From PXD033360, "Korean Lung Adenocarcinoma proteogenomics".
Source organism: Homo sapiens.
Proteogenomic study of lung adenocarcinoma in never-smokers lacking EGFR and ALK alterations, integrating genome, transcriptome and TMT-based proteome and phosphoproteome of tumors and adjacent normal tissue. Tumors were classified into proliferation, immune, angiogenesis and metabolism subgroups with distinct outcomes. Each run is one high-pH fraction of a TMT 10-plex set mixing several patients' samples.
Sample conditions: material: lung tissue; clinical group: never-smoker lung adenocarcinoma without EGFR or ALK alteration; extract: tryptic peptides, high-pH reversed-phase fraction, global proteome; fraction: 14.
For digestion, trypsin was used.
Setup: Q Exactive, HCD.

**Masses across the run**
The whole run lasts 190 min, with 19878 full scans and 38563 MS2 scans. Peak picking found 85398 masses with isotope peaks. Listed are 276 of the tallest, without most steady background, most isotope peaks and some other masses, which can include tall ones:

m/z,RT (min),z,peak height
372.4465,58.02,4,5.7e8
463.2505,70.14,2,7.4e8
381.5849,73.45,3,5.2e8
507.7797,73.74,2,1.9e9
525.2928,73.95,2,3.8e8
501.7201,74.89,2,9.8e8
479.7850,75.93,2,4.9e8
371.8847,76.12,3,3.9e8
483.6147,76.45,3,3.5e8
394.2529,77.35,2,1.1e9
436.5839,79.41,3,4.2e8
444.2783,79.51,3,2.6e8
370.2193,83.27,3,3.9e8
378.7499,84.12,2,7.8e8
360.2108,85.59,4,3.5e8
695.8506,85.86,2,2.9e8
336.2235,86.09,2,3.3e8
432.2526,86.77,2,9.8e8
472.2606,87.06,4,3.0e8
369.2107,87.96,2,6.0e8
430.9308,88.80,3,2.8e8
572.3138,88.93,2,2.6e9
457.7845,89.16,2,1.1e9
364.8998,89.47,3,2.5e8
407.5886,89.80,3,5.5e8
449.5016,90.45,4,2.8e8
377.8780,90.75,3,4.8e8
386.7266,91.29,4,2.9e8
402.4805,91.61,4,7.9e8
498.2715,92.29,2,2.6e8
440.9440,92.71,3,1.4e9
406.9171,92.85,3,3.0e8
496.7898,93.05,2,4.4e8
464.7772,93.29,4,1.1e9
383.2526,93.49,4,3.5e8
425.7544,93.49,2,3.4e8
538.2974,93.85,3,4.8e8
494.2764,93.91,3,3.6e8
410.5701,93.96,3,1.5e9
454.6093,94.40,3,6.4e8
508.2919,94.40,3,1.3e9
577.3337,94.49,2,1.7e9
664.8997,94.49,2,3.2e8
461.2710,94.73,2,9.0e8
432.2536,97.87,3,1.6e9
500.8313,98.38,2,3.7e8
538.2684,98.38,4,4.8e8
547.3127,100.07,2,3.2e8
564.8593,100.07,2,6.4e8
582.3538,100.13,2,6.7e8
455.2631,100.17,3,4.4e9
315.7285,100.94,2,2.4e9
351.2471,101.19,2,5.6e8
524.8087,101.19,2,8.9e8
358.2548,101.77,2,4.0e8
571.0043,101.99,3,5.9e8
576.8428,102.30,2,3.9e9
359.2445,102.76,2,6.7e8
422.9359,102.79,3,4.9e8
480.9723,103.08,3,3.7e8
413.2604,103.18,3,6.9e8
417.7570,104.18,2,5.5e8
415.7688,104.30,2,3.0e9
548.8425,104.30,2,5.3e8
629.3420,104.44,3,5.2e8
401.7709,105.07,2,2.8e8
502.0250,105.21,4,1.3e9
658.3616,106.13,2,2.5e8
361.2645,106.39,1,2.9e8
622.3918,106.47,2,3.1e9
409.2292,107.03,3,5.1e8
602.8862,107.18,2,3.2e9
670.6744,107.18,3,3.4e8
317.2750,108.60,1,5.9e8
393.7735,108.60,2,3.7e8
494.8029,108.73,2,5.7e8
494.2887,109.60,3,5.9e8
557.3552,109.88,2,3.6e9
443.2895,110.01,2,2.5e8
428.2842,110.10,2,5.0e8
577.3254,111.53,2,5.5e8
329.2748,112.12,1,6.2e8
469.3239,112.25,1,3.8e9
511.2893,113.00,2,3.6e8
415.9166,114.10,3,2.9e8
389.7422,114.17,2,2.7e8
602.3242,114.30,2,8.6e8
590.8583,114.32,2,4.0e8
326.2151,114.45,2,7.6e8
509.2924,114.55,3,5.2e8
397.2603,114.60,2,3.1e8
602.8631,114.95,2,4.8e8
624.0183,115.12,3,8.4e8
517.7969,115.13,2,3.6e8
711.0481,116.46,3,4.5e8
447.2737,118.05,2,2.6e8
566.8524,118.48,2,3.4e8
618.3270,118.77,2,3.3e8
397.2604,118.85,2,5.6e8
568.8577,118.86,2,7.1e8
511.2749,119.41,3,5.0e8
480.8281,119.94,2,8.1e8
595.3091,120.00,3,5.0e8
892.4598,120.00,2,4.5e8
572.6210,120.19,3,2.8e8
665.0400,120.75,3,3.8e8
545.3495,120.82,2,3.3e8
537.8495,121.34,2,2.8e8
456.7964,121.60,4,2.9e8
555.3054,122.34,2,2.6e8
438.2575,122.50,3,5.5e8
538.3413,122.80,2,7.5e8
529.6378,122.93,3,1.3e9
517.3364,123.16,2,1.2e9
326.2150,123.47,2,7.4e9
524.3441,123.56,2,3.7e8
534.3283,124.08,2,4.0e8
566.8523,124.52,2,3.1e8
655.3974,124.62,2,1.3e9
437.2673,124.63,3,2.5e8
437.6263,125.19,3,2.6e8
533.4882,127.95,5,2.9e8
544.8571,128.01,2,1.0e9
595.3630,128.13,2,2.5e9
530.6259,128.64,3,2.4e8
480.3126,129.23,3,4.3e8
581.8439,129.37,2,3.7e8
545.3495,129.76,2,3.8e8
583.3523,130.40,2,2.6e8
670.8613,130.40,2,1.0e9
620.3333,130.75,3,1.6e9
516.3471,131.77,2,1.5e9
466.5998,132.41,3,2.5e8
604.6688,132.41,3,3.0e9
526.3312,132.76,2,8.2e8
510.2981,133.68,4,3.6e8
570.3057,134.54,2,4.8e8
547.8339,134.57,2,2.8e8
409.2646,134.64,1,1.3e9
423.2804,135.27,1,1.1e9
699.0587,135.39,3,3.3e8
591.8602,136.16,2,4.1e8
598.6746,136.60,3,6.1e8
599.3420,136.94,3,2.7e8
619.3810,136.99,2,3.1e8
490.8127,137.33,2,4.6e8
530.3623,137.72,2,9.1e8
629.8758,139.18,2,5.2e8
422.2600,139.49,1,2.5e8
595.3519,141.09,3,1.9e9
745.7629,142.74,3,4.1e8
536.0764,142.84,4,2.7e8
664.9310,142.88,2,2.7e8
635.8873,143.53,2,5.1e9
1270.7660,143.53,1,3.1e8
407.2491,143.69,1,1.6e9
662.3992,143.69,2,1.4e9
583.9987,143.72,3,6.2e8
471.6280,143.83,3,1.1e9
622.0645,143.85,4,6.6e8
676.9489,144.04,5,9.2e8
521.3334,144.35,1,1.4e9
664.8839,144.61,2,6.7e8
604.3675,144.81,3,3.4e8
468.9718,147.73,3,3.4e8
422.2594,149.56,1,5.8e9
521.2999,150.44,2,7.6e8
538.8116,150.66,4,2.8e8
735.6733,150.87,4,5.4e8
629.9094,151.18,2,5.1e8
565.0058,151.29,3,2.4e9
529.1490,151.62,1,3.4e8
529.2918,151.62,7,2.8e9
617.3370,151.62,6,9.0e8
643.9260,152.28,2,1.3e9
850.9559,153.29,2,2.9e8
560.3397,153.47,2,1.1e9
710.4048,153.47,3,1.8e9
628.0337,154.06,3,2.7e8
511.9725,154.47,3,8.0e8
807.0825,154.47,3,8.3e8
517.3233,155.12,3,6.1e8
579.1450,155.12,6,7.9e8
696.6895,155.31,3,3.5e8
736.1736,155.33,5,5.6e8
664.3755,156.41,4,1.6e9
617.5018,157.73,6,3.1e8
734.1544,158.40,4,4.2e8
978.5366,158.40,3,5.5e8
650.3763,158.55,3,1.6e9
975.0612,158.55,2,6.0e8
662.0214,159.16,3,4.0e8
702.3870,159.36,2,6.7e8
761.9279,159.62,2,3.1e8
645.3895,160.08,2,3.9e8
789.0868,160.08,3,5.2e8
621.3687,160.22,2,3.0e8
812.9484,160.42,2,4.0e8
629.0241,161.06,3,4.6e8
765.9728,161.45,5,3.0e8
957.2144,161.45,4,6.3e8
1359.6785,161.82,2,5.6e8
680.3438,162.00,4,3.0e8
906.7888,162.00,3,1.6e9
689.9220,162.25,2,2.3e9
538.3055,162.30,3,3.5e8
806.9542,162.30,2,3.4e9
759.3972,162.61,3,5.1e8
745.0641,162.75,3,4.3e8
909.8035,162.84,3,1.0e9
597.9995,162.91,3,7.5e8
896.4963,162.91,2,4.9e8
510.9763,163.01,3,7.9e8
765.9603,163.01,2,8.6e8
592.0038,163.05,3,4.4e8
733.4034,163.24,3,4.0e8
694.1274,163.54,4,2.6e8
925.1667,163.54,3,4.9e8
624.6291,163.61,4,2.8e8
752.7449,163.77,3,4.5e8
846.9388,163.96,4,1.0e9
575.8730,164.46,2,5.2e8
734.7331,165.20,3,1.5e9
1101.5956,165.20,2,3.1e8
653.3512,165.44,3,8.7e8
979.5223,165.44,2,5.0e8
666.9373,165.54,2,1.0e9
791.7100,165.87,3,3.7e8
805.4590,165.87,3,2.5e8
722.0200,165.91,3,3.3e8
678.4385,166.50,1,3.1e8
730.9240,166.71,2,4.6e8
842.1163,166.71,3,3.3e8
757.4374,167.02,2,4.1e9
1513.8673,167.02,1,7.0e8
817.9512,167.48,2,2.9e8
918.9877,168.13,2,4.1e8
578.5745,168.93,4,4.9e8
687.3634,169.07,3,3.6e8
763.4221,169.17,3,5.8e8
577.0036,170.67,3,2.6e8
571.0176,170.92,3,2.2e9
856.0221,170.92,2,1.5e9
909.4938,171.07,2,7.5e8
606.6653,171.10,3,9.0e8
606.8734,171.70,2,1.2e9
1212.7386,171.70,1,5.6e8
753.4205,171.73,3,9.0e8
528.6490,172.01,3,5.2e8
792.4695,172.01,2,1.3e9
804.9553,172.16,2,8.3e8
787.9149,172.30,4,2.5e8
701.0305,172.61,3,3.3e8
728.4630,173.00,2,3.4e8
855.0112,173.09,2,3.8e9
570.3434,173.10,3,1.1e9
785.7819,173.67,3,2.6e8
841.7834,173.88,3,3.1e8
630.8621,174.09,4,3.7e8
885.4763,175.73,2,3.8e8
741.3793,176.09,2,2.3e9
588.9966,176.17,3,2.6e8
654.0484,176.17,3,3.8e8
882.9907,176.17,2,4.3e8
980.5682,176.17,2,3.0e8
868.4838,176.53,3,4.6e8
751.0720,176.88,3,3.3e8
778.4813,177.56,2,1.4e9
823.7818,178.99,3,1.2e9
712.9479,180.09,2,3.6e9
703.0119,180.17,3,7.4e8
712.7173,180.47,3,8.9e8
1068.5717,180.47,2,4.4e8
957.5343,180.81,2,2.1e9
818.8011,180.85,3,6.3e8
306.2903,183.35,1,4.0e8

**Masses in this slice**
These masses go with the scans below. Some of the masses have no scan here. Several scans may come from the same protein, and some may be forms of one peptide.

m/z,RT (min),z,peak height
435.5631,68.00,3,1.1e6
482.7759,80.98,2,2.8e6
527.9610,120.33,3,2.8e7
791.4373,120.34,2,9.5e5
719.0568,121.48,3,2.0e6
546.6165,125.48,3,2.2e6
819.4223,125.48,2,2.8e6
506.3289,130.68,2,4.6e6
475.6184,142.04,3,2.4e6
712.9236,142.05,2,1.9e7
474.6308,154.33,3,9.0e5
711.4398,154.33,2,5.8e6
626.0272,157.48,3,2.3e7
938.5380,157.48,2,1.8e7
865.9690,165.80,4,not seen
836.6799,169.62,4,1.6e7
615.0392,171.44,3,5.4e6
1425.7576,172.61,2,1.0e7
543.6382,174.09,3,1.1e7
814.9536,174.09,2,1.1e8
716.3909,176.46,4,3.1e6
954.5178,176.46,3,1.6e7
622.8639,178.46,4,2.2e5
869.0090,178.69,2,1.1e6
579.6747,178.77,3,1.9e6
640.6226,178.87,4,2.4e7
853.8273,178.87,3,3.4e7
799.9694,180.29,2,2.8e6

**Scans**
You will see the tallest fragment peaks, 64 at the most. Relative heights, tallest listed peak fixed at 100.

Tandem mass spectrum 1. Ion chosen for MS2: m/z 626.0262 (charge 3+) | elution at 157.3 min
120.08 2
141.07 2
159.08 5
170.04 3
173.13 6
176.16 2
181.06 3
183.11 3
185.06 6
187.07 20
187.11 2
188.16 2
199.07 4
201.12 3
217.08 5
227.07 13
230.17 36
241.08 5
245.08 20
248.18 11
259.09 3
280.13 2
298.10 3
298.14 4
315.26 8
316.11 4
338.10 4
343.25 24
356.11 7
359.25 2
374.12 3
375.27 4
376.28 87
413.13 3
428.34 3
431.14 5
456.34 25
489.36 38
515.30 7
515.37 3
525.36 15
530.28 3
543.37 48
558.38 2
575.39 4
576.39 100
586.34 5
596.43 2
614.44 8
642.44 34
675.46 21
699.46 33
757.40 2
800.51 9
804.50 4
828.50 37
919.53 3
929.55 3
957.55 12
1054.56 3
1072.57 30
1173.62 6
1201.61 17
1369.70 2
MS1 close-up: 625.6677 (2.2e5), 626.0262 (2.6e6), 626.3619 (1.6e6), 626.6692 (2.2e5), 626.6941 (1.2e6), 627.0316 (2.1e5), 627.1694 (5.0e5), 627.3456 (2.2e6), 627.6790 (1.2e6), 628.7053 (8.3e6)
Peptide call: [TMT6plex]-ILSVGEEDEVSIK[TMT6plex]
How sure: firm, 99%
From: GDP-L-fucose synthase (GFUS, Q13630)
Fragment ions: 576.39: y3 | 376.28: y1 | 543.37: b3 | 489.36: y2 | 828.50: b6 | 230.17: intact tag | 642.44: b4 | 699.46: b5 | 1072.57: b8 | 456.34: b2 | 343.25: b1 | 675.46: y4 | 245.08: ED internal | 187.07: GE internal | 1201.61: b9 | 525.36: b3-18 | 227.07: ED-18 internal | 957.55: b7 | 800.51: a6 | 614.44: a4 | 315.26: a1 | 356.11: EED-18 internal | 1173.62: a9 | 173.13: LS-28 internal | 217.08: ED-28 internal | 241.08: EE-18 internal | 159.08: GE-28 internal | 431.14: GEED internal | 316.11: GEE internal | 804.50: y5 | 183.11: LS-18 internal | 201.12: LS internal | 929.55: a7 | 298.10: GEE-18 internal | 515.37: a3 | 1054.56: b8-18 | 259.09: EE internal | 919.53: y6 | 374.12: EED internal | 428.34: a2 | 558.38: y3-18 | 187.11: SV internal | 359.25: y1-17 | 1369.70: b11-18

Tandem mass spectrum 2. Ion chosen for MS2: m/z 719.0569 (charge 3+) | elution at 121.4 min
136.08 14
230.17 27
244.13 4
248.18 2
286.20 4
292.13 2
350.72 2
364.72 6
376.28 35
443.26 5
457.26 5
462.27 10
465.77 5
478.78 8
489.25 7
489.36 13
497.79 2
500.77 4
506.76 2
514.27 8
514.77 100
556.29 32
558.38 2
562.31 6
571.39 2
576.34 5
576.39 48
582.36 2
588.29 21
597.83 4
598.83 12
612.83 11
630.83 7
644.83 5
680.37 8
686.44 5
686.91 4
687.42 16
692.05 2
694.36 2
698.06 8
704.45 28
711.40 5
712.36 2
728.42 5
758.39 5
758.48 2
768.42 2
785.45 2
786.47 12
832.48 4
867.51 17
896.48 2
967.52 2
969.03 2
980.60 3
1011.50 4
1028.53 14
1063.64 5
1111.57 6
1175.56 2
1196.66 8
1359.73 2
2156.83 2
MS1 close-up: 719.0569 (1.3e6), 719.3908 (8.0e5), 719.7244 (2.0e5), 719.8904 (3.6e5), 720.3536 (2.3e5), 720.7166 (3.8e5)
Peptide call: [TMT6plex]-RNVEGQDM[Oxidation]LYQSLK[TMT6plex]
How sure: firm, 99%
From: AP-2 complex subunit beta (AP2B1, P63010) (or a close relative)
Fragment ions: 514.77: b7(2+) | 576.39: y3 | 376.28: y1 | 704.45: y4 | 230.17: intact tag | 588.29: b8(2+) | 867.51: y5 | 687.42: y4-17 | 136.08: immonium Y | 1028.53: b7 | 489.36: y2 | 612.83: y8-18(2+) | 364.72: b4(2+) | 1111.57: b8-64 | 457.26: b6(2+) | 711.40: b4-17 | 644.83: b9(2+) | 686.44: y4-18 | 728.42: b4 | 1063.64: y7-64 | 1011.50: b7-17 | 980.60: y6 | 582.36: b3-17 | 292.13: YQ internal | 768.42: b5-17 | 558.38: y3-18 | 1175.56: b8 | 785.45: b5 | 571.39: a3 | 896.48: b6-17

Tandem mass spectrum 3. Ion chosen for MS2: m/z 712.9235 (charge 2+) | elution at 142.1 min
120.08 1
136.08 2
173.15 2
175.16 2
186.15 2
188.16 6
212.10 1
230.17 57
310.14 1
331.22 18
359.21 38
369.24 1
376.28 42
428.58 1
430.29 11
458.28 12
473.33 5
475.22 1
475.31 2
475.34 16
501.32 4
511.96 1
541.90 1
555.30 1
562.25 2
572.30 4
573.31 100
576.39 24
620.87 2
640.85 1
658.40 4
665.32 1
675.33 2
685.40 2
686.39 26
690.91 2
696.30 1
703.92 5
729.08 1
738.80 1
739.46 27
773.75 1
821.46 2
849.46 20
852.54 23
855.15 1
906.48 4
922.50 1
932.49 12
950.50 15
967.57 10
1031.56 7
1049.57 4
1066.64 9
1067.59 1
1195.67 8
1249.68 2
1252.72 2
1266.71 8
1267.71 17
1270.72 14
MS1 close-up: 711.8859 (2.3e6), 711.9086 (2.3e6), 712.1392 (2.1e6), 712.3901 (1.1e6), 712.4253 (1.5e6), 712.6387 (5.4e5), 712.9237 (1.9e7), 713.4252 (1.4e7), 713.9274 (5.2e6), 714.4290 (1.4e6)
Peptide call: [TMT6plex]-EVDIYTVK[TMT6plex]
How sure: firm, 99%
From: Protein arginine N-methyltransferase 1 (PRMT1, Q99873) (or a close relative)
Fragment ions: 573.31: b3 | 230.17: intact tag | 376.28: y1 | 359.21: b1 | 739.46: y4 | 686.39: b4 | 576.39: y3 | 852.54: y5 | 849.46: b5 | 331.22: a1 | 475.34: y2 | 950.50: b6 | 932.49: b6-18 | 458.28: b2 | 430.29: a2 | 967.57: y6 | 1066.64: y7 | 1031.56: b7-18 | 703.92: p-18(2+) | 658.40: a4 | 1049.57: b7 | 136.08: immonium Y | 821.46: a5 | 922.50: a6 | 555.30: b3-18

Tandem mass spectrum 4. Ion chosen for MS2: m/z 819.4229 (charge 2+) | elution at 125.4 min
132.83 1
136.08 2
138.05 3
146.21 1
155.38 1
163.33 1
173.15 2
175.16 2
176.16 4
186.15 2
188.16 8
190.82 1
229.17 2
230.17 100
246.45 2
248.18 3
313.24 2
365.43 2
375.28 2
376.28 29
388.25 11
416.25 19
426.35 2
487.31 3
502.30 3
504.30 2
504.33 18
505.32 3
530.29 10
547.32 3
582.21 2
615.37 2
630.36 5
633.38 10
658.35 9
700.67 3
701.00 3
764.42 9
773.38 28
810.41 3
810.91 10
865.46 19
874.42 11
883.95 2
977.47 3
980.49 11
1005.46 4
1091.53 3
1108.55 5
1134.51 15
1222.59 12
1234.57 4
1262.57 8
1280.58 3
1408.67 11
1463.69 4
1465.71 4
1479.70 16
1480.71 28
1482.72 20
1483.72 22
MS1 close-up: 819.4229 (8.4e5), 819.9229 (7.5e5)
Peptide call: [TMT6plex]-WNQDTMEQK[TMT6plex]
How sure: firm, 99%
From: Splicing factor 1 (SF1, Q15637)
Fragment ions: 230.17: intact tag | 376.28: y1 | 773.38: b4 | 865.46: y5 | 416.25: b1 | 504.33: y2 | 1134.51: b7 | 1222.59: y8 | 980.49: y6 | 388.25: a1 | 874.42: b5 | 530.29: b2 | 810.91: p-17(2+) | 633.38: y3 | 764.42: y4 | 658.35: b3 | 1262.57: b8 | 1108.55: y7 | 630.36: a3 | 1005.46: b6 | 1234.57: a8 | 1091.53: y7-17 | 502.30: a2 | 487.31: y2-17 | 977.47: a6 | 810.41: p-18(2+) | 615.37: y3-18

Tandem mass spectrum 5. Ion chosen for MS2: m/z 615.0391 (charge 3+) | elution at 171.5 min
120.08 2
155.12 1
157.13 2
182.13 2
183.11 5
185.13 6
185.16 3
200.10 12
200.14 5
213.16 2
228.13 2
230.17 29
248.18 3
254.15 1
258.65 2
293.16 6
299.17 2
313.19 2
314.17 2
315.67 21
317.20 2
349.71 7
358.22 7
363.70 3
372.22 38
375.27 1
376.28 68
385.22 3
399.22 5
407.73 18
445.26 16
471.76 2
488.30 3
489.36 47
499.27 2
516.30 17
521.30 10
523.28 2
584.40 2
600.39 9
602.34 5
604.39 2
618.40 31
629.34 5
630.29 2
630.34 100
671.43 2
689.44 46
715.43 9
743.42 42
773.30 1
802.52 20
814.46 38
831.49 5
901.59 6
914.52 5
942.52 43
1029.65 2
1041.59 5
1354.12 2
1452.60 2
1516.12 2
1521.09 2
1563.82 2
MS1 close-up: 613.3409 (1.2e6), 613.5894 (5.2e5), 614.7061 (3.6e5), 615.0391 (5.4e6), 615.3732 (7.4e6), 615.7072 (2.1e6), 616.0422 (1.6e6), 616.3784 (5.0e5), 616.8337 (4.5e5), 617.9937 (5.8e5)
Peptide call: [TMT6plex]-SQANIAQVLAELK[TMT6plex]
How sure: firm, 99%
From: AP-2 complex subunit beta (AP2B1, P63010) (or a close relative)
Fragment ions: 630.34: b4 | 376.28: y1 | 489.36: y2 | 689.44: y4 | 942.52: b7 | 743.42: b5 | 814.46: b6 | 618.40: y3 | 230.17: intact tag | 802.52: y5 | 516.30: b3 | 445.26: b2 | 200.10: QA internal | 600.39: y3-18 | 715.43: a5 | 901.59: y6 | 185.13: IA internal | 200.14: NI-28 internal | 914.52: a7 | 602.34: a4 | 1041.59: b8 | 488.30: a3 | 185.16: VL-28 internal | 157.13: IA-28 internal | 228.13: NI internal | 314.17: LAE internal | 213.16: VL internal | 1029.65: y7 | 299.17: ANI internal | 671.43: y4-18 | 317.20: b1 | 499.27: b3-17 | 313.19: IAQ internal

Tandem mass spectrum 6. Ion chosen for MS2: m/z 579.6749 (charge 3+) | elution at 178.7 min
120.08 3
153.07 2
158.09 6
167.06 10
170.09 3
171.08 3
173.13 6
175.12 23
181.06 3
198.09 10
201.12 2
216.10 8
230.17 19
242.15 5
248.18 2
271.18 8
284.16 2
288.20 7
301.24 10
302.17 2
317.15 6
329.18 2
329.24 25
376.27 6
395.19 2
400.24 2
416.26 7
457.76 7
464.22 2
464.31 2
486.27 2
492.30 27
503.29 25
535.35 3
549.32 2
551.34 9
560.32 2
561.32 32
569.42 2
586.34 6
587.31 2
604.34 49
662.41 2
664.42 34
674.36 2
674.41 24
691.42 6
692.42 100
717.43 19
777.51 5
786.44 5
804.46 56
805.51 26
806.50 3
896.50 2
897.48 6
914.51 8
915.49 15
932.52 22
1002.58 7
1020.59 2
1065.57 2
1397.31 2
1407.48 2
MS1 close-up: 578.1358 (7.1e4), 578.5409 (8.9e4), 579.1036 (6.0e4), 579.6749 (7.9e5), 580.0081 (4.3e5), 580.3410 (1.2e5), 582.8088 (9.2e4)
Peptide call: [TMT6plex]-VYSLIQSLTSQIR
How sure: firm, 99%
From: Inositol hexakisphosphate and diphosphoinositol-pentakisphosphate kinase 2 (PPIP5K2, O43314)
Fragment ions: 692.42: b4 | 804.46: y7 | 604.34: y5 | 664.42: a4 | 561.32: b3-18 | 492.30: b2 | 329.24: b1 | 503.29: y4 | 674.41: b4-18 | 175.12: y1 | 932.52: y8 | 230.17: intact tag | 717.43: y6 | 915.49: y8-17 | 301.24: a1 | 198.09: QS-18 internal | 551.34: a3 | 271.18: y2-17 | 216.10: QS internal | 914.51: y8-18 | 416.26: y3 | 457.76: y8-18(2+) | 288.20: y2 | 1002.58: b7-18 | 317.15: TSQ internal | 173.13: SL-28 internal | 158.09: y1-17 | 586.34: y5-18 | 242.15: IQ internal | 786.44: y7-18 | 486.27: y4-17 | 587.31: y5-17 | 284.16: SLT-18 internal | 201.12: SL internal | 302.17: SLT internal | 329.18: IQS internal | 464.31: a2 | 1020.59: b7

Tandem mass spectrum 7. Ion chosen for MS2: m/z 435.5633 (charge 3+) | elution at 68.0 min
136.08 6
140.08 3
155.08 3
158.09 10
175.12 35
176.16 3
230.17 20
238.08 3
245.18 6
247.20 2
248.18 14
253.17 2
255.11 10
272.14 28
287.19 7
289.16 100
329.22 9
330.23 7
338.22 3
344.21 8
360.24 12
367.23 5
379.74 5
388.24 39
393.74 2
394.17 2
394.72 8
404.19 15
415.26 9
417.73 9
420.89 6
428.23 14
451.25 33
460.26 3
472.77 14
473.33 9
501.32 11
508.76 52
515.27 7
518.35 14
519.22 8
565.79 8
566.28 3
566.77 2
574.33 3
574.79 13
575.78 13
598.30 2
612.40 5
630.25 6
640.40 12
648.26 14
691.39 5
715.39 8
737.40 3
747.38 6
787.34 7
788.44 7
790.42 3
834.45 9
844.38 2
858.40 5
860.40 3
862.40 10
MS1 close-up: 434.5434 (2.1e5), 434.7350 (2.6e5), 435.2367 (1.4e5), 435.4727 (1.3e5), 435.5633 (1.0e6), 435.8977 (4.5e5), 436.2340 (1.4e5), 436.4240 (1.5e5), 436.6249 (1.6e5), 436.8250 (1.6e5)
Peptide call: [TMT6plex]-GTLREDDNR
How sure: firm, 99%
From: Splicing factor 1 (SF1, Q15637)
Fragment ions: 289.16: y2 | 508.76: b7(2+) | 388.24: b2 | 175.12: y1 | 451.25: b6(2+) | 272.14: y2-17 | 230.17: intact tag | 404.19: y3 | 648.26: y5 | 360.24: a2 | 640.40: b4-17 | 501.32: b3 | 158.09: y1-17 | 329.22: b4(2+) | 473.33: a3 | 519.22: y4 | 565.79: b8(2+) | 287.19: b1 | 787.34: y6-17 | 630.25: y5-18 | 393.74: b5(2+) | 394.17: y6-17(2+)

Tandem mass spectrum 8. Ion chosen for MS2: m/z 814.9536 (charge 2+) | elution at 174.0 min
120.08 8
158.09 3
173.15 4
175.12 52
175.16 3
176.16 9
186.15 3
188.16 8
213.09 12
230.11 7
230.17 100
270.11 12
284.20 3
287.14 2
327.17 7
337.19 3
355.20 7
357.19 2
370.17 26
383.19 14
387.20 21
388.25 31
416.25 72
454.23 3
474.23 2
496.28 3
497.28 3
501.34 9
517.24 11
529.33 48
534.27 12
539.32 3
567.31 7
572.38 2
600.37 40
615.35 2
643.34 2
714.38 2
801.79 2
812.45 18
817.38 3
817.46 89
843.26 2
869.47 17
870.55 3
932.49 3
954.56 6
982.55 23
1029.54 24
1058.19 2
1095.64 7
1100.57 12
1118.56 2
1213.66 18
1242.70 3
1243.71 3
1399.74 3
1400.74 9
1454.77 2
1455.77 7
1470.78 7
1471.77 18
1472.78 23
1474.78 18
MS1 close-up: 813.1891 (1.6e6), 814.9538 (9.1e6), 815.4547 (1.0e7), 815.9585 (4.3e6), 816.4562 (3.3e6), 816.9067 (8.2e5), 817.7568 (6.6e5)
Peptide call: [TMT6plex]-WLAPDGLIFPDR
How sure: firm, 99%
From: Protein arginine N-methyltransferase 1 (PRMT1, Q99873)
Fragment ions: 230.17: intact tag | 817.46: y7 | 416.25: b1 | 175.12: y1 | 529.33: b2 | 600.37: b3 | 388.25: a1 | 370.17: y3-17 | 1029.54: y9 | 982.55: b7 | 387.20: y3 | 1213.66: y11 | 812.45: b5 | 869.47: b6 | 383.19: PDGL internal | 270.11: PDG internal | 534.27: y4 | 1100.57: y10 | 213.09: PD internal | 517.24: y4-17 | 501.34: a2 | 120.08: immonium F | 1095.64: b8 | 954.56: a7 | 496.28: PDGLI internal | 932.49: y8 | 284.20: GLI internal | 158.09: y1-17 | 1242.70: b9 | 643.34: PDGLIF internal | 572.38: a3

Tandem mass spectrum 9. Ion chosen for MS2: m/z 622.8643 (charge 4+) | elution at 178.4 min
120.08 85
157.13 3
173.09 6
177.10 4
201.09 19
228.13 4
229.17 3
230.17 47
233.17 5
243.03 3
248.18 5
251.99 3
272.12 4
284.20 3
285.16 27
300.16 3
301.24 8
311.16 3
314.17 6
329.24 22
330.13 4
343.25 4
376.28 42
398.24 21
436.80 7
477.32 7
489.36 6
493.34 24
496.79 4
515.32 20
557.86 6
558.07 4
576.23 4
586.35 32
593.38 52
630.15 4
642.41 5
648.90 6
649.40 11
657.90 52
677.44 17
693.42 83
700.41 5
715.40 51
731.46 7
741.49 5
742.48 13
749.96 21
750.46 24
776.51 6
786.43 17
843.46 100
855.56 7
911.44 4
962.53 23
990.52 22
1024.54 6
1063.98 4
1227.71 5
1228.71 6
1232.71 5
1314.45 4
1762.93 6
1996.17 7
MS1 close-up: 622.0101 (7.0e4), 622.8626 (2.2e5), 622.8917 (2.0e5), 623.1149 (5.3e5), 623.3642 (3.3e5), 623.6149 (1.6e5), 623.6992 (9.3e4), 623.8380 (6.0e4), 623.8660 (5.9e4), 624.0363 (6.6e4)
Peptide call: [TMT6plex]-VWAEAGFLAEAELLNLRK[TMT6plex]
How sure: firm, 99%
From: Transketolase (TKT, P29401)
Fragment ions: 843.46: b6 | 120.08: immonium F | 693.42: y10(2+) | 593.38: y8(2+) | 657.90: y9(2+) | 715.40: b4 | 230.17: intact tag | 376.28: y1 | 586.35: b3 | 750.46: y11(2+) isotope | 493.34: y6(2+) | 962.53: a7 | 329.24: b1 | 990.52: b7 | 749.96: y11(2+) | 515.32: b2 | 201.09: AE internal | 786.43: b5 | 742.48: y4-17 | 301.24: a1 | 855.56: y5-17 | 436.80: y5(2+) | 648.90: y9-18(2+) | 557.86: y7(2+) | 314.17: LAE internal | 173.09: AE-28 internal | 741.49: y4-18 | 228.13: LN internal | 272.12: AEA internal | 330.13: EAE internal

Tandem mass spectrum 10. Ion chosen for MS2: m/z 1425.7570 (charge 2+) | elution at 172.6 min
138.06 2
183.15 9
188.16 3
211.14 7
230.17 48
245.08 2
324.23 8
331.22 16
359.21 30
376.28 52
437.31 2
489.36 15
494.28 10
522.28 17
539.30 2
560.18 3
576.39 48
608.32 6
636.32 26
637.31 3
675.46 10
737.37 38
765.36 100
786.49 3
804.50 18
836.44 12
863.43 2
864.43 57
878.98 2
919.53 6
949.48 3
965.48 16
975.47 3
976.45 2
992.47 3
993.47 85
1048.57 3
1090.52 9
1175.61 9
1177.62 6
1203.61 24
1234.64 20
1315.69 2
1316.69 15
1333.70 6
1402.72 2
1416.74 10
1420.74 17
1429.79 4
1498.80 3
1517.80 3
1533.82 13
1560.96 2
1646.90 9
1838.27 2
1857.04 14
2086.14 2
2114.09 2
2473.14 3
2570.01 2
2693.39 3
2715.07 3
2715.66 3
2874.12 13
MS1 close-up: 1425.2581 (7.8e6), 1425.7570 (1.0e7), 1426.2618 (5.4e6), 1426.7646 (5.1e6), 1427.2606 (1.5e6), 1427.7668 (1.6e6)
Peptide call: [TMT6plex]-EYNEVEPIILSVGEEDEVSIK[TMT6plex] as its M+1 isotope
How sure: firm, 99%
From: GDP-L-fucose synthase (GFUS, Q13630)
Fragment ions: 765.36: b4 | 993.47: b6 | 864.43: b5 | 376.28: y1 | 576.39: y3 | 230.17: intact tag | 737.37: a4 | 359.21: b1 | 636.32: b3 | 1203.61: b8 | 1234.64: y9 | 804.50: y5 | 1420.74: y11 | 522.28: b2 | 965.48: a6 | 331.22: a1 | 489.36: y2 | 1316.69: b9 | 1857.04: y15 | 1533.82: y12 | 836.44: a5 | 494.28: a2 | 1416.74: p-17(2+) | 675.46: y4 | 183.15: PI-28 internal | 1646.90: y13 | 1090.52: b7 | 1175.61: a8 | 324.23: PII internal | 211.14: PI internal | 608.32: a3 | 1333.70: y10 | 919.53: y6 | 1177.62: y8 | 1429.79: b10 | 786.49: y5-18 | 975.47: b6-18 | 1048.57: y7 | 1498.80: b11-18 | 1315.69: y10-18 | 1402.72: y11-18 | 245.08: ED internal | 437.31: PIIL internal | 976.45: b6-17

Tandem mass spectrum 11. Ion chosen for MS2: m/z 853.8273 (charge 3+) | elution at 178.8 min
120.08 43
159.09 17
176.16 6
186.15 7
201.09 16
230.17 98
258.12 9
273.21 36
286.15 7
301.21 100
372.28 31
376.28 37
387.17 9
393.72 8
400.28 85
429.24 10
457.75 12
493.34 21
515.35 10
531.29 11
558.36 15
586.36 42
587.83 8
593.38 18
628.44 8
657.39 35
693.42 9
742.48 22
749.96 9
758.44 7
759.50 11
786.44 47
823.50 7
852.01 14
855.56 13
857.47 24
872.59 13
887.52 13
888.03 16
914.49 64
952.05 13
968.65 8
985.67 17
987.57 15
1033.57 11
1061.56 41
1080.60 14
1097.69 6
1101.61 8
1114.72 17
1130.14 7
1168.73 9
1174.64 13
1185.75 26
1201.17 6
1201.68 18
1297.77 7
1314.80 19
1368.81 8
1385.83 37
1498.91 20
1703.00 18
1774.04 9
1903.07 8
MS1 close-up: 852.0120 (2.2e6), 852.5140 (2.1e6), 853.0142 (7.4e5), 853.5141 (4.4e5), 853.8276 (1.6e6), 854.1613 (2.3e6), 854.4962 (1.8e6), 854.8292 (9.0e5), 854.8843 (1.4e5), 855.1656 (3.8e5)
Against scan 9, the neutral mass is about 71.03 Da heavier. Recurring here: that scan's y1, y6(2+), y8(2+), y10(2+) and y11(2+). Moved by the same mass: that scan's b1 to 400.28 (b2 here), b2 to 586.36 (b3 here), b3 to 657.39 (b4 here), b4 to 786.44 (b5 here), b5 to 857.47 (b6 here).
Peptide call: [TMT6plex]-AVWAEAGFLAEAELLNLRK[TMT6plex]
How sure: firm, 99%
From: Transketolase (TKT, P29401)
Fragment ions: 301.21: b1 | 230.17: intact tag | 400.28: b2 | 914.49: b7 | 786.44: b5 | 120.08: immonium F | 586.36: b3 | 1061.56: b8 | 376.28: y1 | 1385.83: y10 | 273.21: a1 | 657.39: b4 | 372.28: a2 | 1185.75: y8 | 857.47: b6 | 742.48: y4-17 | 493.34: y6(2+) | 1498.91: y11 | 1314.80: y9 | 593.38: y8(2+) | 1703.00: y13 | 159.09: immonium W | 1114.72: y7 | 985.67: y6 | 201.09: AE internal | 888.03: y14(2+) isotope | 987.57: y16(2+) | 558.36: a3 | 1080.60: y17(2+) | 852.01: y13(2+) | 855.56: y5-17 | 1174.64: b9 | 887.52: y14(2+) | 872.59: y5 | 952.05: y15(2+) | 1033.57: a8 | 759.50: y4 | 515.35: y2-17 | 1774.04: y14 | 258.12: WA internal | 1168.73: y8-17 | 387.17: WAE internal | 693.42: y10(2+) | 749.96: y11(2+) | 628.44: y3-17 | 968.65: y6-17 | 1368.81: y10-17 | 1903.07: y15 | 823.50: y12(2+) | 1297.77: y9-17 | 758.44: a5 | 286.15: VW internal | 1130.14: y18(2+) | 1097.69: y7-17

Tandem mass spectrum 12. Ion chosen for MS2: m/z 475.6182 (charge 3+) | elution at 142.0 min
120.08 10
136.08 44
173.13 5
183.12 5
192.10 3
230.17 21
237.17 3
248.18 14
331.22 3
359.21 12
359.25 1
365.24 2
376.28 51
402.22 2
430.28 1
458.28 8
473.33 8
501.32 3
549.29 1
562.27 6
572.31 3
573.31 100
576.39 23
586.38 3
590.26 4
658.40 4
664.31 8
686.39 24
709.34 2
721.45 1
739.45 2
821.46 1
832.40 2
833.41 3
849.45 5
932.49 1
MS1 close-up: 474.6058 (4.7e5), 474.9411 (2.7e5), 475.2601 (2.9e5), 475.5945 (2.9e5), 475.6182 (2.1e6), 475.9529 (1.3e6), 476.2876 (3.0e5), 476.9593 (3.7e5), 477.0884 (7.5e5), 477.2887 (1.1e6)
The same neutral mass as scan 3, at another charge and at about the same time. Recurring here: that scan's b1, b2, b3, b4, b5, y1, y3 and y4.
Peptide call: [TMT6plex]-EVDIYTVK[TMT6plex]
How sure: firm, 99%
From: Protein arginine N-methyltransferase 1 (PRMT1, Q99873) (or a close relative)
Fragment ions: 573.31: b3 | 376.28: y1 | 136.08: immonium Y | 686.39: b4 | 576.39: y3 | 230.17: intact tag | 359.21: b1 | 458.28: b2 | 849.45: b5 | 658.40: a4 | 331.22: a1 | 739.45: y4 | 932.49: b6-18 | 430.28: a2 | 359.25: y1-17 | 821.46: a5 | 721.45: y4-18

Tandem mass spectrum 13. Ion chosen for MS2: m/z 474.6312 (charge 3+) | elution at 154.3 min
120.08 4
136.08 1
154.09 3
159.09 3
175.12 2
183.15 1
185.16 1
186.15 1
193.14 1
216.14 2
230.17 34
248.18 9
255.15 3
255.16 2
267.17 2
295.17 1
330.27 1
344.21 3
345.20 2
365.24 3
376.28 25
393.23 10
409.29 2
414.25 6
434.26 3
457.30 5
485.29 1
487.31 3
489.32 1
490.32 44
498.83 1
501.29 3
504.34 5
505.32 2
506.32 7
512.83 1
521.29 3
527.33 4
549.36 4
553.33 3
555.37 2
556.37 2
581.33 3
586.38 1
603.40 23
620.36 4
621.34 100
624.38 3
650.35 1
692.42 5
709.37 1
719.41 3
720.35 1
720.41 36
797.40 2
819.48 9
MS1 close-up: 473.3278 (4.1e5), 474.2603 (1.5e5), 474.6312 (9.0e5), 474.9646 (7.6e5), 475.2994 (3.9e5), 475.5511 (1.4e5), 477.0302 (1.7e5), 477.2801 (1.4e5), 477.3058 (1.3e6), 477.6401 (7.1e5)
Peptide call: [TMT6plex]-YIDVVINK[TMT6plex]
How sure: firm, 99%
From: KH domain-containing, RNA-binding, signal transduction-associated protein 3 (KHDRBS3, O75525)
Fragment ions: 621.34: b3 | 490.32: y2 | 720.41: b4 | 230.17: intact tag | 376.28: y1 | 603.40: y3 | 393.23: b1 | 819.48: b5 | 506.32: b2 | 692.42: a4 | 365.24: a1 | 136.08: immonium Y | 586.38: y3-17

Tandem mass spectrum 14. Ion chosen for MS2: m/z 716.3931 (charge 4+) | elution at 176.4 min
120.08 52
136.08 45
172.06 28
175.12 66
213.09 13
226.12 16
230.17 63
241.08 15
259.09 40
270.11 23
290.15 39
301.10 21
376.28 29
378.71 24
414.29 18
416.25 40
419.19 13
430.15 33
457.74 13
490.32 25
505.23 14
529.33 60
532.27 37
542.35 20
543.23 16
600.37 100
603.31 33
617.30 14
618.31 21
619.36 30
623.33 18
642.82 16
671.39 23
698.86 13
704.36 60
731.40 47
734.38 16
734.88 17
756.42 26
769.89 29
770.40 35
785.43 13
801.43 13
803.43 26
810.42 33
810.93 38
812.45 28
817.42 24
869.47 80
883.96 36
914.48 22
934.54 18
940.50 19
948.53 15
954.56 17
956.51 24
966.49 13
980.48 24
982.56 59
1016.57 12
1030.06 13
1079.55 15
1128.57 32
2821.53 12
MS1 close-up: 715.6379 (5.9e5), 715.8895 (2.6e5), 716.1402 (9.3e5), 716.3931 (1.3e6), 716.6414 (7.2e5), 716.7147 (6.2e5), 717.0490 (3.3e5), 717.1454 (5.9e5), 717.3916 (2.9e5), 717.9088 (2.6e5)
Peptide call: [TMT6plex]-WLAPDGLIFPDRATLYVTAIEDR as its M+1 isotope
How sure: firm, 99%
From: Protein arginine N-methyltransferase 1 (PRMT1, Q99873)
Fragment ions: 600.37: b3 | 869.47: b6 | 175.12: y1 | 230.17: intact tag | 529.33: b2 | 704.36: y6 | 982.56: b7 | 120.08: immonium F | 136.08: immonium Y | 416.25: b1 | 290.15: y2 | 810.93: y14(2+) isotope | 532.27: y4 | 883.96: y15(2+) | 603.31: y5 | 810.42: y14(2+) | 812.45: b5 | 803.43: y7 | 270.11: PDG internal | 940.50: y16(2+) | 954.56: a7 | 948.53: b15(2+) | 419.19: y3 | 1030.06: b16(2+) | 966.49: y8 | 213.09: PD internal | 801.43: y14-18(2+)

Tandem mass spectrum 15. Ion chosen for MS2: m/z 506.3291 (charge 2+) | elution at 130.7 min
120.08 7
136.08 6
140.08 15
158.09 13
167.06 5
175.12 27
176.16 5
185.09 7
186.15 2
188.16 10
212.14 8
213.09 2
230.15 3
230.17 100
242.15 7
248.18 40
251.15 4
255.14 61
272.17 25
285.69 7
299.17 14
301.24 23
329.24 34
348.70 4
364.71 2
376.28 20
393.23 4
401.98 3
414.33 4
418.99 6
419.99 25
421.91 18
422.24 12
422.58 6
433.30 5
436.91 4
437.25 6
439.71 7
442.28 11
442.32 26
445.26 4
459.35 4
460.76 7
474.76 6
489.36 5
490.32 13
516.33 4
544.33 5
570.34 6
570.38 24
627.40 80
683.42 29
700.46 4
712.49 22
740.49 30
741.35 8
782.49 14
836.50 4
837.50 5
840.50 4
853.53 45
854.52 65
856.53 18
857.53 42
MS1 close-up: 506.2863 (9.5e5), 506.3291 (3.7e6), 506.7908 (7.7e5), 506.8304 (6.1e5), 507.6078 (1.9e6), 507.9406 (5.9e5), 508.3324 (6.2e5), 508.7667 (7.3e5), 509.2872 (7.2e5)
Peptide call: [TMT6plex]-VLQGLPR
How sure: firm, 99%
From: Receptor tyrosine-protein kinase erbB-2 (ERBB2, P04626)
Fragment ions: 230.17: intact tag | 627.40: b4 | 255.14: y2-17 | 329.24: b1 | 740.49: b5 | 683.42: y6 | 175.12: y1 | 442.32: b2 | 272.17: y2 | 570.38: b3 | 301.24: a1 | 712.49: a5 | 299.17: LQG internal | 158.09: y1-17 | 442.28: y4 | 570.34: y5 | 414.33: a2

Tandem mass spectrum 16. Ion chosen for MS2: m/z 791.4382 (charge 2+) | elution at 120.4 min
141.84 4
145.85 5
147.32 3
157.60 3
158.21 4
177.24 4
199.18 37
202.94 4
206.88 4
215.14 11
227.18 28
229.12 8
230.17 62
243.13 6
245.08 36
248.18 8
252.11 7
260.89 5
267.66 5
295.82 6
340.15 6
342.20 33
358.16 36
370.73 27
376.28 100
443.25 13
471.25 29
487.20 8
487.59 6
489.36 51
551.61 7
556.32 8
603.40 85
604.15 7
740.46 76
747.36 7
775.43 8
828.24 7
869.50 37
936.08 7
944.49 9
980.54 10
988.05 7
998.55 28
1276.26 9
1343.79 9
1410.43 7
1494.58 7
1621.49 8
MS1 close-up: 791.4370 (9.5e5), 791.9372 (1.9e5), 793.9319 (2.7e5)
Peptide call: ILDEIEEHNIK[TMT6plex]
How sure: firm, 99%
From: Septin-2 (SEPTIN2, Q15019)
Fragment ions: 376.28: y1 | 603.40: y3 | 740.46: y4 | 230.17: intact tag | 489.36: y2 | 869.50: y5 | 199.18: a2 | 358.16: LDE internal | 245.08: DE internal | 342.20: b3 | 471.25: b4 | 227.18: b2 | 998.55: y6 | 443.25: a4 | 215.14: EI-28 internal | 980.54: y6-18 | 229.12: LD internal | 487.20: DEIE internal | 556.32: y7(2+) | 252.11: HN internal | 243.13: EI internal

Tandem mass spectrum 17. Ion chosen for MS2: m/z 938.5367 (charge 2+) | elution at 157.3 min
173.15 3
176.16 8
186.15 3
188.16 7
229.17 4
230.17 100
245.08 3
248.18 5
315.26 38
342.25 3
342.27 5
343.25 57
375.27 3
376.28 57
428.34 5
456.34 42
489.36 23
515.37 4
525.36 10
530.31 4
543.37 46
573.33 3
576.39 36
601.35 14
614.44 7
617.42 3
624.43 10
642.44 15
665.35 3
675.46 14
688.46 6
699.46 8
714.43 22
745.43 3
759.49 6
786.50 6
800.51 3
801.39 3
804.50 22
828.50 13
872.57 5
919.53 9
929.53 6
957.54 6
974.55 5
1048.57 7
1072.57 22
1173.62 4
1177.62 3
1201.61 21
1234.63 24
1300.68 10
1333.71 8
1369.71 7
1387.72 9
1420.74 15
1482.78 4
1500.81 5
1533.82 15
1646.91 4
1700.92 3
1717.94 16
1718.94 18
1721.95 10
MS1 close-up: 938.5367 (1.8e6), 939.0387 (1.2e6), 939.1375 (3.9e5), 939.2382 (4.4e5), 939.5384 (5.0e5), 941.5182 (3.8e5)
Same neutral mass as scan 1, at another charge and at about the same time. The peaks in common include that scan's b8, b9, y1, y2, y3, y4, y5 and y6.
Peptide call: [TMT6plex]-ILSVGEEDEVSIK[TMT6plex]
How sure: firm, 99%
From: GDP-L-fucose synthase (GFUS, Q13630)
Fragment ions: 230.17: intact tag | 376.28: y1 | 343.25: b1 | 543.37: b3 | 456.34: b2 | 315.26: a1 | 576.39: y3 | 1234.63: y9 | 489.36: y2 | 1072.57: b8 | 804.50: y5 | 1201.61: b9 | 642.44: b4 | 1533.82: y12 | 1420.74: y11 | 675.46: y4 | 828.50: b6 | 525.36: b3-18 | 1300.68: b10 | 624.43: b4-18 | 1387.72: b11 | 919.53: y6 | 1333.71: y10 | 699.46: b5 | 1048.57: y7 | 1369.71: b11-18 | 614.44: a4 | 957.54: b7 | 929.53: p-18(2+) | 786.50: y5-18 | 428.34: a2 | 1500.81: b12 | 515.37: a3 | 1482.78: b12-18 | 1173.62: a9 | 1177.62: y8 | 245.08: ED internal | 800.51: a6

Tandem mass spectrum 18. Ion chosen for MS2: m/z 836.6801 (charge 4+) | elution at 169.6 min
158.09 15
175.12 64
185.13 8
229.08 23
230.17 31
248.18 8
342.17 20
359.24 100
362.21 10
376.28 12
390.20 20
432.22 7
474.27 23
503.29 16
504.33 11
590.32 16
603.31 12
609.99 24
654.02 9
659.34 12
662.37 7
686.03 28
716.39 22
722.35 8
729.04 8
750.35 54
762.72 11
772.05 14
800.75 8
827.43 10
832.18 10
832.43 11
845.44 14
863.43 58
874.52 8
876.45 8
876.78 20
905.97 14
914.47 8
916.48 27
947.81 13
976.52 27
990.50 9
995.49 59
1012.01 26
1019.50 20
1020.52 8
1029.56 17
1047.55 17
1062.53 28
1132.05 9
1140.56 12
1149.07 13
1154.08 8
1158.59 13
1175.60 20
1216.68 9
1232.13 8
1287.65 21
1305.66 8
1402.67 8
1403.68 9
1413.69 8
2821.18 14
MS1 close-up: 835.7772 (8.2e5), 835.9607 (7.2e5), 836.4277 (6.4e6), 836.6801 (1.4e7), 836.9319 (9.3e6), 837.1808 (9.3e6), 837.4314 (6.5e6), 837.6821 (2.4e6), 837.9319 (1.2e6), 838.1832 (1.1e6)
Peptide call: [TMT6plex]-C[Carbamidomethyl]LSC[Carbamidomethyl]ILAQQPDRLRDEELAELEDALR as its M+1 isotope
How sure: firm, 98%
From: Tumor necrosis factor receptor type 1-associated DEATH domain protein (TRADD, Q15628)
Fragment ions: 359.24: y3 | 175.12: y1 | 995.49: b23(3+) | 863.43: b5 | 750.35: b4 | 230.17: intact tag | 686.03: b15(3+) | 976.52: b6 | 916.48: y8 | 1012.01: y17-17(2+) | 609.99: y15(3+) | 474.27: y4 | 716.39: y6 | 1287.65: y11 | 876.78: b20(3+) isotope | 390.20: b1 | 1029.56: y9 | 1047.55: b7 | 590.32: b3 | 503.29: b2 | 158.09: y1-17 | 905.97: y15-17(2+) | 845.44: y7 | 772.05: b17(3+) | 1158.59: y10 | 1149.07: b17-17(2+) | 603.31: y5 | 832.43: p-17(4+) isotope | 827.43: y21(3+) | 362.21: a1 | 832.18: p-17(4+) | 1403.68: y12 isotope | 729.04: b16(3+) | 1232.13: y21-17(2+) | 1402.67: y12 | 185.13: LA internal | 876.45: b20(3+) | 1020.52: y17(2+) | 722.35: a4 | 1305.66: b20-17(2+)

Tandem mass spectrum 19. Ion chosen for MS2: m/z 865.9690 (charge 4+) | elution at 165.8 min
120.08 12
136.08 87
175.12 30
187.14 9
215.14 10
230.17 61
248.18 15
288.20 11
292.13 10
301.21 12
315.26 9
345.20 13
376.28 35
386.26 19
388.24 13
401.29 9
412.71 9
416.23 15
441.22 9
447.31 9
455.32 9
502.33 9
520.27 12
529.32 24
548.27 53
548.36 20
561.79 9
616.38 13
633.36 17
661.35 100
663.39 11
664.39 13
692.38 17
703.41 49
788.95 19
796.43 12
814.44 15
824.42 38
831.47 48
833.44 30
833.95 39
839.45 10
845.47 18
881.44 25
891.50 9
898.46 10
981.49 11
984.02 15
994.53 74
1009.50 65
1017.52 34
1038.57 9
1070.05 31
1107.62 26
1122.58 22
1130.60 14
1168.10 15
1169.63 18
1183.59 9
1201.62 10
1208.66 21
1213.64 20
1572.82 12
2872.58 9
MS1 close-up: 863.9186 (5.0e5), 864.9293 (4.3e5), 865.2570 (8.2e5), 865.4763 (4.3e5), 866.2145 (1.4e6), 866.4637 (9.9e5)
Peptide call: [TMT6plex]-ASC[Carbamidomethyl]LYGQLPK[TMT6plex]FQDGDLTLYQSNTILR as its M+1 isotope
How sure: good, 90%
From: Glutathione S-transferase P (GSTP1, P09211)
Fragment ions: 661.35: b4 | 136.08: immonium Y | 994.53: y8 | 1009.50: b7 | 230.17: intact tag | 548.27: b3 | 703.41: y6 | 831.47: y7 | 824.42: b5 | 1070.05: b15(2+) | 175.12: y1 | 1107.62: y9 | 881.44: b6 | 1122.58: b8 | 1208.66: y10 | 788.95: b10(2+) | 845.47: PK[TMT6plex]FQD internal | 1169.63: y18(2+) | 633.36: a4 | 1168.10: b17-18(2+) | 416.23: y7(2+) | 984.02: b13(2+) | 814.44: y7-17 | 388.24: b2 | 616.38: y5 | 301.21: b1 | 520.27: a3 | 796.43: a5 | 120.08: immonium F | 288.20: y2 | 1201.62: b9-18 | 215.14: LT internal | 292.13: YQ internal | 455.32: PK[TMT6plex] internal | 401.29: y3 | 187.14: LT-28 internal | 502.33: y4

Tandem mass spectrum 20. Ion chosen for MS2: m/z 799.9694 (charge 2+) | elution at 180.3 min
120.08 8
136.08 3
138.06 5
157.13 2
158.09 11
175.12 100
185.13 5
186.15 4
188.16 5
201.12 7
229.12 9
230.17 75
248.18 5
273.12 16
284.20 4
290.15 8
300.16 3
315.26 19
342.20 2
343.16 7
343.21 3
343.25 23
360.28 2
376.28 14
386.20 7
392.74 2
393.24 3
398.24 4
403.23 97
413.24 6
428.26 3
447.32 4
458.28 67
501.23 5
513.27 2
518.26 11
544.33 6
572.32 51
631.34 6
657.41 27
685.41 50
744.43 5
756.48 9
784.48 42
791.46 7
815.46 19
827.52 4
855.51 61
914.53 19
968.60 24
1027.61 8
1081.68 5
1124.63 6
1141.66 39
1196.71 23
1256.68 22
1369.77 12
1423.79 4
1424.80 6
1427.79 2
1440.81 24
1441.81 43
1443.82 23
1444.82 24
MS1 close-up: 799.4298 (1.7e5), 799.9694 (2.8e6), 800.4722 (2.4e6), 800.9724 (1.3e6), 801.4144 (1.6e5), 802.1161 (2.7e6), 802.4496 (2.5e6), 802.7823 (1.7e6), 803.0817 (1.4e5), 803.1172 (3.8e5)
Peptide call: [TMT6plex]-LDNLVAILDIN[Deamidated]R
How sure: firm, 99%
From: Transketolase (TKT, P29401)
Fragment ions: 175.12: y1 | 403.23: y3 | 230.17: intact tag | 458.28: b2 | 855.51: b6 | 572.32: b3 | 685.41: b4 | 784.48: b5 | 1141.66: y10 | 657.41: a4 | 968.60: b7 | 343.25: b1 | 1196.71: b9 | 1256.68: y11 | 815.46: y7 | 315.26: a1 | 914.53: y8 | 273.12: y2-17 | 158.09: y1-17 | 518.26: y4 | 756.48: a5 | 229.12: LD internal | 1027.61: y9 | 290.15: y2 | 343.16: DNL internal | 201.12: LD-28 internal | 386.20: y3-17 | 791.46: p-17(2+) | 631.34: y5 | 413.24: AILD internal | 544.33: a3 | 1124.63: y10-17 | 185.13: AI internal | 1081.68: b8 | 501.23: y4-17 | 744.43: y6 | 398.24: NLVA internal | 827.52: a6 | 284.20: LVA internal | 157.13: AI-28 internal | 342.20: ILD internal

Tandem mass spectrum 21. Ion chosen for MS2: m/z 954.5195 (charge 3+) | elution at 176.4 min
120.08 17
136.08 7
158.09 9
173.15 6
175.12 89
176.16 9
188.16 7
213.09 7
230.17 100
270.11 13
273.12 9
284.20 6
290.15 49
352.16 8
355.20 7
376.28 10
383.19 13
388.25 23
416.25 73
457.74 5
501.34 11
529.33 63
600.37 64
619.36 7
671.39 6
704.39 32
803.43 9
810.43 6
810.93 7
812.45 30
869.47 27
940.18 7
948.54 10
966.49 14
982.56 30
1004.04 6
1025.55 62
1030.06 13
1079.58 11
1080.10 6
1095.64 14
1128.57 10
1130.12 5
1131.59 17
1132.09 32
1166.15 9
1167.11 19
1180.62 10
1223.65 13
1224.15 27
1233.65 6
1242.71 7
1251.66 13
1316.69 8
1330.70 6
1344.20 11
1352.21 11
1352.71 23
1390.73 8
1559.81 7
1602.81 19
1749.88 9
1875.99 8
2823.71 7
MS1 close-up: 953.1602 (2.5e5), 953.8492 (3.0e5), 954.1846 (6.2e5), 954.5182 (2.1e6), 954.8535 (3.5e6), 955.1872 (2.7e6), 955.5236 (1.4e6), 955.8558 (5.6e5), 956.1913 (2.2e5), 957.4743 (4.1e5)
Against scan 8, the neutral mass is about 1232.64 Da heavier. Recurring here: that scan's b2, b3, b5, b6, b7, b8, b9 and y1.
Peptide call: [TMT6plex]-WLAPDGLIFPDRATLYVTAIEDR
How sure: firm, 99%
From: Protein arginine N-methyltransferase 1 (PRMT1, Q99873)
Fragment ions: 230.17: intact tag | 175.12: y1 | 416.25: b1 | 600.37: b3 | 529.33: b2 | 1025.55: y18(2+) | 290.15: y2 | 1132.09: y20(2+) isotope | 704.39: y12(2+) | 812.45: b5 | 982.56: b7 | 869.47: b6 | 1224.15: y22(2+) isotope | 388.25: a1 | 1167.11: y21(2+) | 1602.81: y14-17 | 1131.59: y20(2+) | 120.08: immonium F | 1095.64: b8 | 966.49: y8 | 1030.06: b16(2+) | 383.19: PDGL internal | 1251.66: y11 | 1223.65: y22(2+) | 270.11: PDG internal | 501.34: a2 | 1079.58: y9 | 948.54: b15(2+) | 1180.62: y10 | 273.12: y2-17 | 1749.88: y15-17 | 803.43: y7 | 158.09: y1-17 | 1390.73: y12-17 | 810.93: y14(2+) isotope | 136.08: immonium Y | 1242.71: b9 | 213.09: PD internal | 810.43: y14(2+) | 284.20: GLI internal | 1233.65: y11-18 | 1130.12: b18(2+)

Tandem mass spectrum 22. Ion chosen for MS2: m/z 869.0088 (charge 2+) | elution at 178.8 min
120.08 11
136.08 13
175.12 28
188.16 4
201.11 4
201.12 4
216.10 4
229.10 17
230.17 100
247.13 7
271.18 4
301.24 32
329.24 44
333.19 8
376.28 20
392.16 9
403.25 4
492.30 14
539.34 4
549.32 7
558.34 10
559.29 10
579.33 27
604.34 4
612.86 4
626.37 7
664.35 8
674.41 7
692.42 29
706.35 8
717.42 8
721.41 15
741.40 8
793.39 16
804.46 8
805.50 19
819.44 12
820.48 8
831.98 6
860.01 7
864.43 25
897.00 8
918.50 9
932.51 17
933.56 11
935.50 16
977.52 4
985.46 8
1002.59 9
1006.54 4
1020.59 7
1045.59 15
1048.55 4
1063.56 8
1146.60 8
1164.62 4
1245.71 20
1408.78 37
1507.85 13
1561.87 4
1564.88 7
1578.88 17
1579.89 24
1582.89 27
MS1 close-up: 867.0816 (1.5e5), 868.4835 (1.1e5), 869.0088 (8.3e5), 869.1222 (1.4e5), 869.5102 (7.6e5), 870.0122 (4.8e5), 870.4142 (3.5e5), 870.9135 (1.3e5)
The same neutral mass as scan 6, at another charge and at about the same time. Recurring here: scan 6's b2, b4, b7, y1, y5, y6, y7 and y8.
Peptide call: [TMT6plex]-VYSLIQSLTSQIR
How sure: firm, 99%
From: Inositol hexakisphosphate and diphosphoinositol-pentakisphosphate kinase 2 (PPIP5K2, O43314)
Fragment ions: 230.17: intact tag | 329.24: b1 | 1408.78: y12 | 301.24: a1 | 692.42: b4 | 175.12: y1 | 579.33: b3 | 1245.71: y11 | 805.50: b5 | 932.51: y8 | 1045.59: y9 | 492.30: b2 | 136.08: immonium Y | 933.56: b6 | 1002.59: b7-18 | 804.46: y7 | 717.42: y6 | 860.01: p-18(2+) | 674.41: b4-18 | 1020.59: b7 | 201.12: SL internal | 216.10: QS internal | 271.18: y2-17 | 604.34: y5

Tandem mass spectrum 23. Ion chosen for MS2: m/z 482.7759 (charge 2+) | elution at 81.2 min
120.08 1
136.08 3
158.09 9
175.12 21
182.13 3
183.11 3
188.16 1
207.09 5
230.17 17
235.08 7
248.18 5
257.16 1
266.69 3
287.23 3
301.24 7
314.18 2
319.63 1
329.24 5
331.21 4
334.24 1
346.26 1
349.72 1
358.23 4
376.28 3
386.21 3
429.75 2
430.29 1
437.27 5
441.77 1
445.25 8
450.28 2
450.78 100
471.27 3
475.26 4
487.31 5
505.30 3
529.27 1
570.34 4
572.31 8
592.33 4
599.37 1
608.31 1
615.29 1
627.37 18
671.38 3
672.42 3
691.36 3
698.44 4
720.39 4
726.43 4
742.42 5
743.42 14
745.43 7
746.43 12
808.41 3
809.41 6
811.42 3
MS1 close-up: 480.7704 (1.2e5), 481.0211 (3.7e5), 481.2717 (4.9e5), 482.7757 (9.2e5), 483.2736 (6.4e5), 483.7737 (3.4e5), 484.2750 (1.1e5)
Peptide call: [TMT6plex]-VTGM[Oxidation]GVR
How sure: firm, 98%
From: Caspase-7 (CASP7, P55210)
Fragment ions: 450.78: p-64(2+) | 175.12: y1 | 627.37: b5-64 | 230.17: intact tag | 158.09: y1-17 | 572.31: y6-64 | 301.24: a1 | 329.24: b1 | 487.31: b3 | 331.21: y3 | 726.43: b6-64 | 570.34: b4-64 | 691.36: b5 | 471.27: y5-64 | 314.18: y3-17 | 430.29: b2 | 257.16: y2-17

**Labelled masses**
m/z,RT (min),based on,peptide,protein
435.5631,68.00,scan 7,[TMT6plex]-GTLREDDNR,SF1
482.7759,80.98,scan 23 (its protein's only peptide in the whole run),[TMT6plex]-VTGM[Oxidation]GVR,CASP7 (rests on one peptide)
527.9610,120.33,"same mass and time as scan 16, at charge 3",ILDEIEEHNIK[TMT6plex],SEPTIN2
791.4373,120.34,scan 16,ILDEIEEHNIK[TMT6plex],SEPTIN2
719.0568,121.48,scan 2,[TMT6plex]-RNVEGQDM[Oxidation]LYQSLK[TMT6plex],AP2B1 (or a close relative)
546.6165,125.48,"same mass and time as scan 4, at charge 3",[TMT6plex]-WNQDTMEQK[TMT6plex],SF1
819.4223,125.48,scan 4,[TMT6plex]-WNQDTMEQK[TMT6plex],SF1
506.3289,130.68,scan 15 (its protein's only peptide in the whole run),[TMT6plex]-VLQGLPR,ERBB2 (rests on one peptide)
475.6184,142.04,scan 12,[TMT6plex]-EVDIYTVK[TMT6plex],PRMT1 (or a close relative)
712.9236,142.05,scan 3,[TMT6plex]-EVDIYTVK[TMT6plex],PRMT1 (or a close relative)
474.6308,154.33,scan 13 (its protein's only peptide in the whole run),[TMT6plex]-YIDVVINK[TMT6plex],KHDRBS3 (rests on one peptide)
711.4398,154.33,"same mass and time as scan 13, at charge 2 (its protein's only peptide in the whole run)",[TMT6plex]-YIDVVINK[TMT6plex],KHDRBS3 (rests on one peptide)
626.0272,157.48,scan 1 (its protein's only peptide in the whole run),[TMT6plex]-ILSVGEEDEVSIK[TMT6plex],GFUS (rests on one peptide)
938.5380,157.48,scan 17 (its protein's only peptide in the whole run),[TMT6plex]-ILSVGEEDEVSIK[TMT6plex],GFUS (rests on one peptide)
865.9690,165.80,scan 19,[TMT6plex]-ASC[Carbamidomethyl]LYGQLPK[TMT6plex]FQDGDLTLYQSNTILR as its M+1 isotope,GSTP1
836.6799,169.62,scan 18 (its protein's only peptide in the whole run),[TMT6plex]-C[Carbamidomethyl]LSC[Carbamidomethyl]ILAQQPDRLRDEELAELEDALR as its M+1 isotope,TRADD (rests on one peptide)
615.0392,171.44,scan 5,[TMT6plex]-SQANIAQVLAELK[TMT6plex],AP2B1 (or a close relative)
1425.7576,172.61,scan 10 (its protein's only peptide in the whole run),[TMT6plex]-EYNEVEPIILSVGEEDEVSIK[TMT6plex] as its M+1 isotope,GFUS (rests on one peptide)
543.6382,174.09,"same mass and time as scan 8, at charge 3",[TMT6plex]-WLAPDGLIFPDR,PRMT1
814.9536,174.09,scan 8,[TMT6plex]-WLAPDGLIFPDR,PRMT1
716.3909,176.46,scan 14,[TMT6plex]-WLAPDGLIFPDRATLYVTAIEDR as its M+1 isotope,PRMT1
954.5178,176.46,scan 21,[TMT6plex]-WLAPDGLIFPDRATLYVTAIEDR,PRMT1
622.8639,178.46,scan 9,[TMT6plex]-VWAEAGFLAEAELLNLRK[TMT6plex],TKT
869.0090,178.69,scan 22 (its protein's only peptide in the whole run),[TMT6plex]-VYSLIQSLTSQIR,PPIP5K2 (rests on one peptide)
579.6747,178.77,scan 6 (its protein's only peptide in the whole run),[TMT6plex]-VYSLIQSLTSQIR,PPIP5K2 (rests on one peptide)
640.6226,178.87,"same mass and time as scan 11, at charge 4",[TMT6plex]-AVWAEAGFLAEAELLNLRK[TMT6plex],TKT
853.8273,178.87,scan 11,[TMT6plex]-AVWAEAGFLAEAELLNLRK[TMT6plex],TKT
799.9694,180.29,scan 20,[TMT6plex]-LDNLVAILDIN[Deamidated]R,TKT

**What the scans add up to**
- Scans 1, 10 and 17: 2 peptides of GDP-L-fucose synthase (GFUS, Q13630). These scans cover residues 233-253 of its 321 residues.
- Scans 2 and 5: 2 peptides of AP-2 complex subunit beta (AP2B1, P63010). These scans cover residues 347-359 and 879-892 of its 937 residues. Each could also come from a close relative.
- Scans 3, 8, 12, 14 and 21: 3 peptides of Protein arginine N-methyltransferase 1 (PRMT1, Q99873). These scans cover residues 184-206 and 254-261 of its 371 residues. 1 of the peptides could also come from a close relative.
- Scans 4 and 7: 2 peptides of Splicing factor 1 (SF1, Q15637). These scans cover residues 22-30 and 252-260 of its 639 residues.
- Scans 9, 11 and 20: 3 peptides of Transketolase (TKT, P29401). These scans cover residues 84-102 and 175-186 of its 623 residues.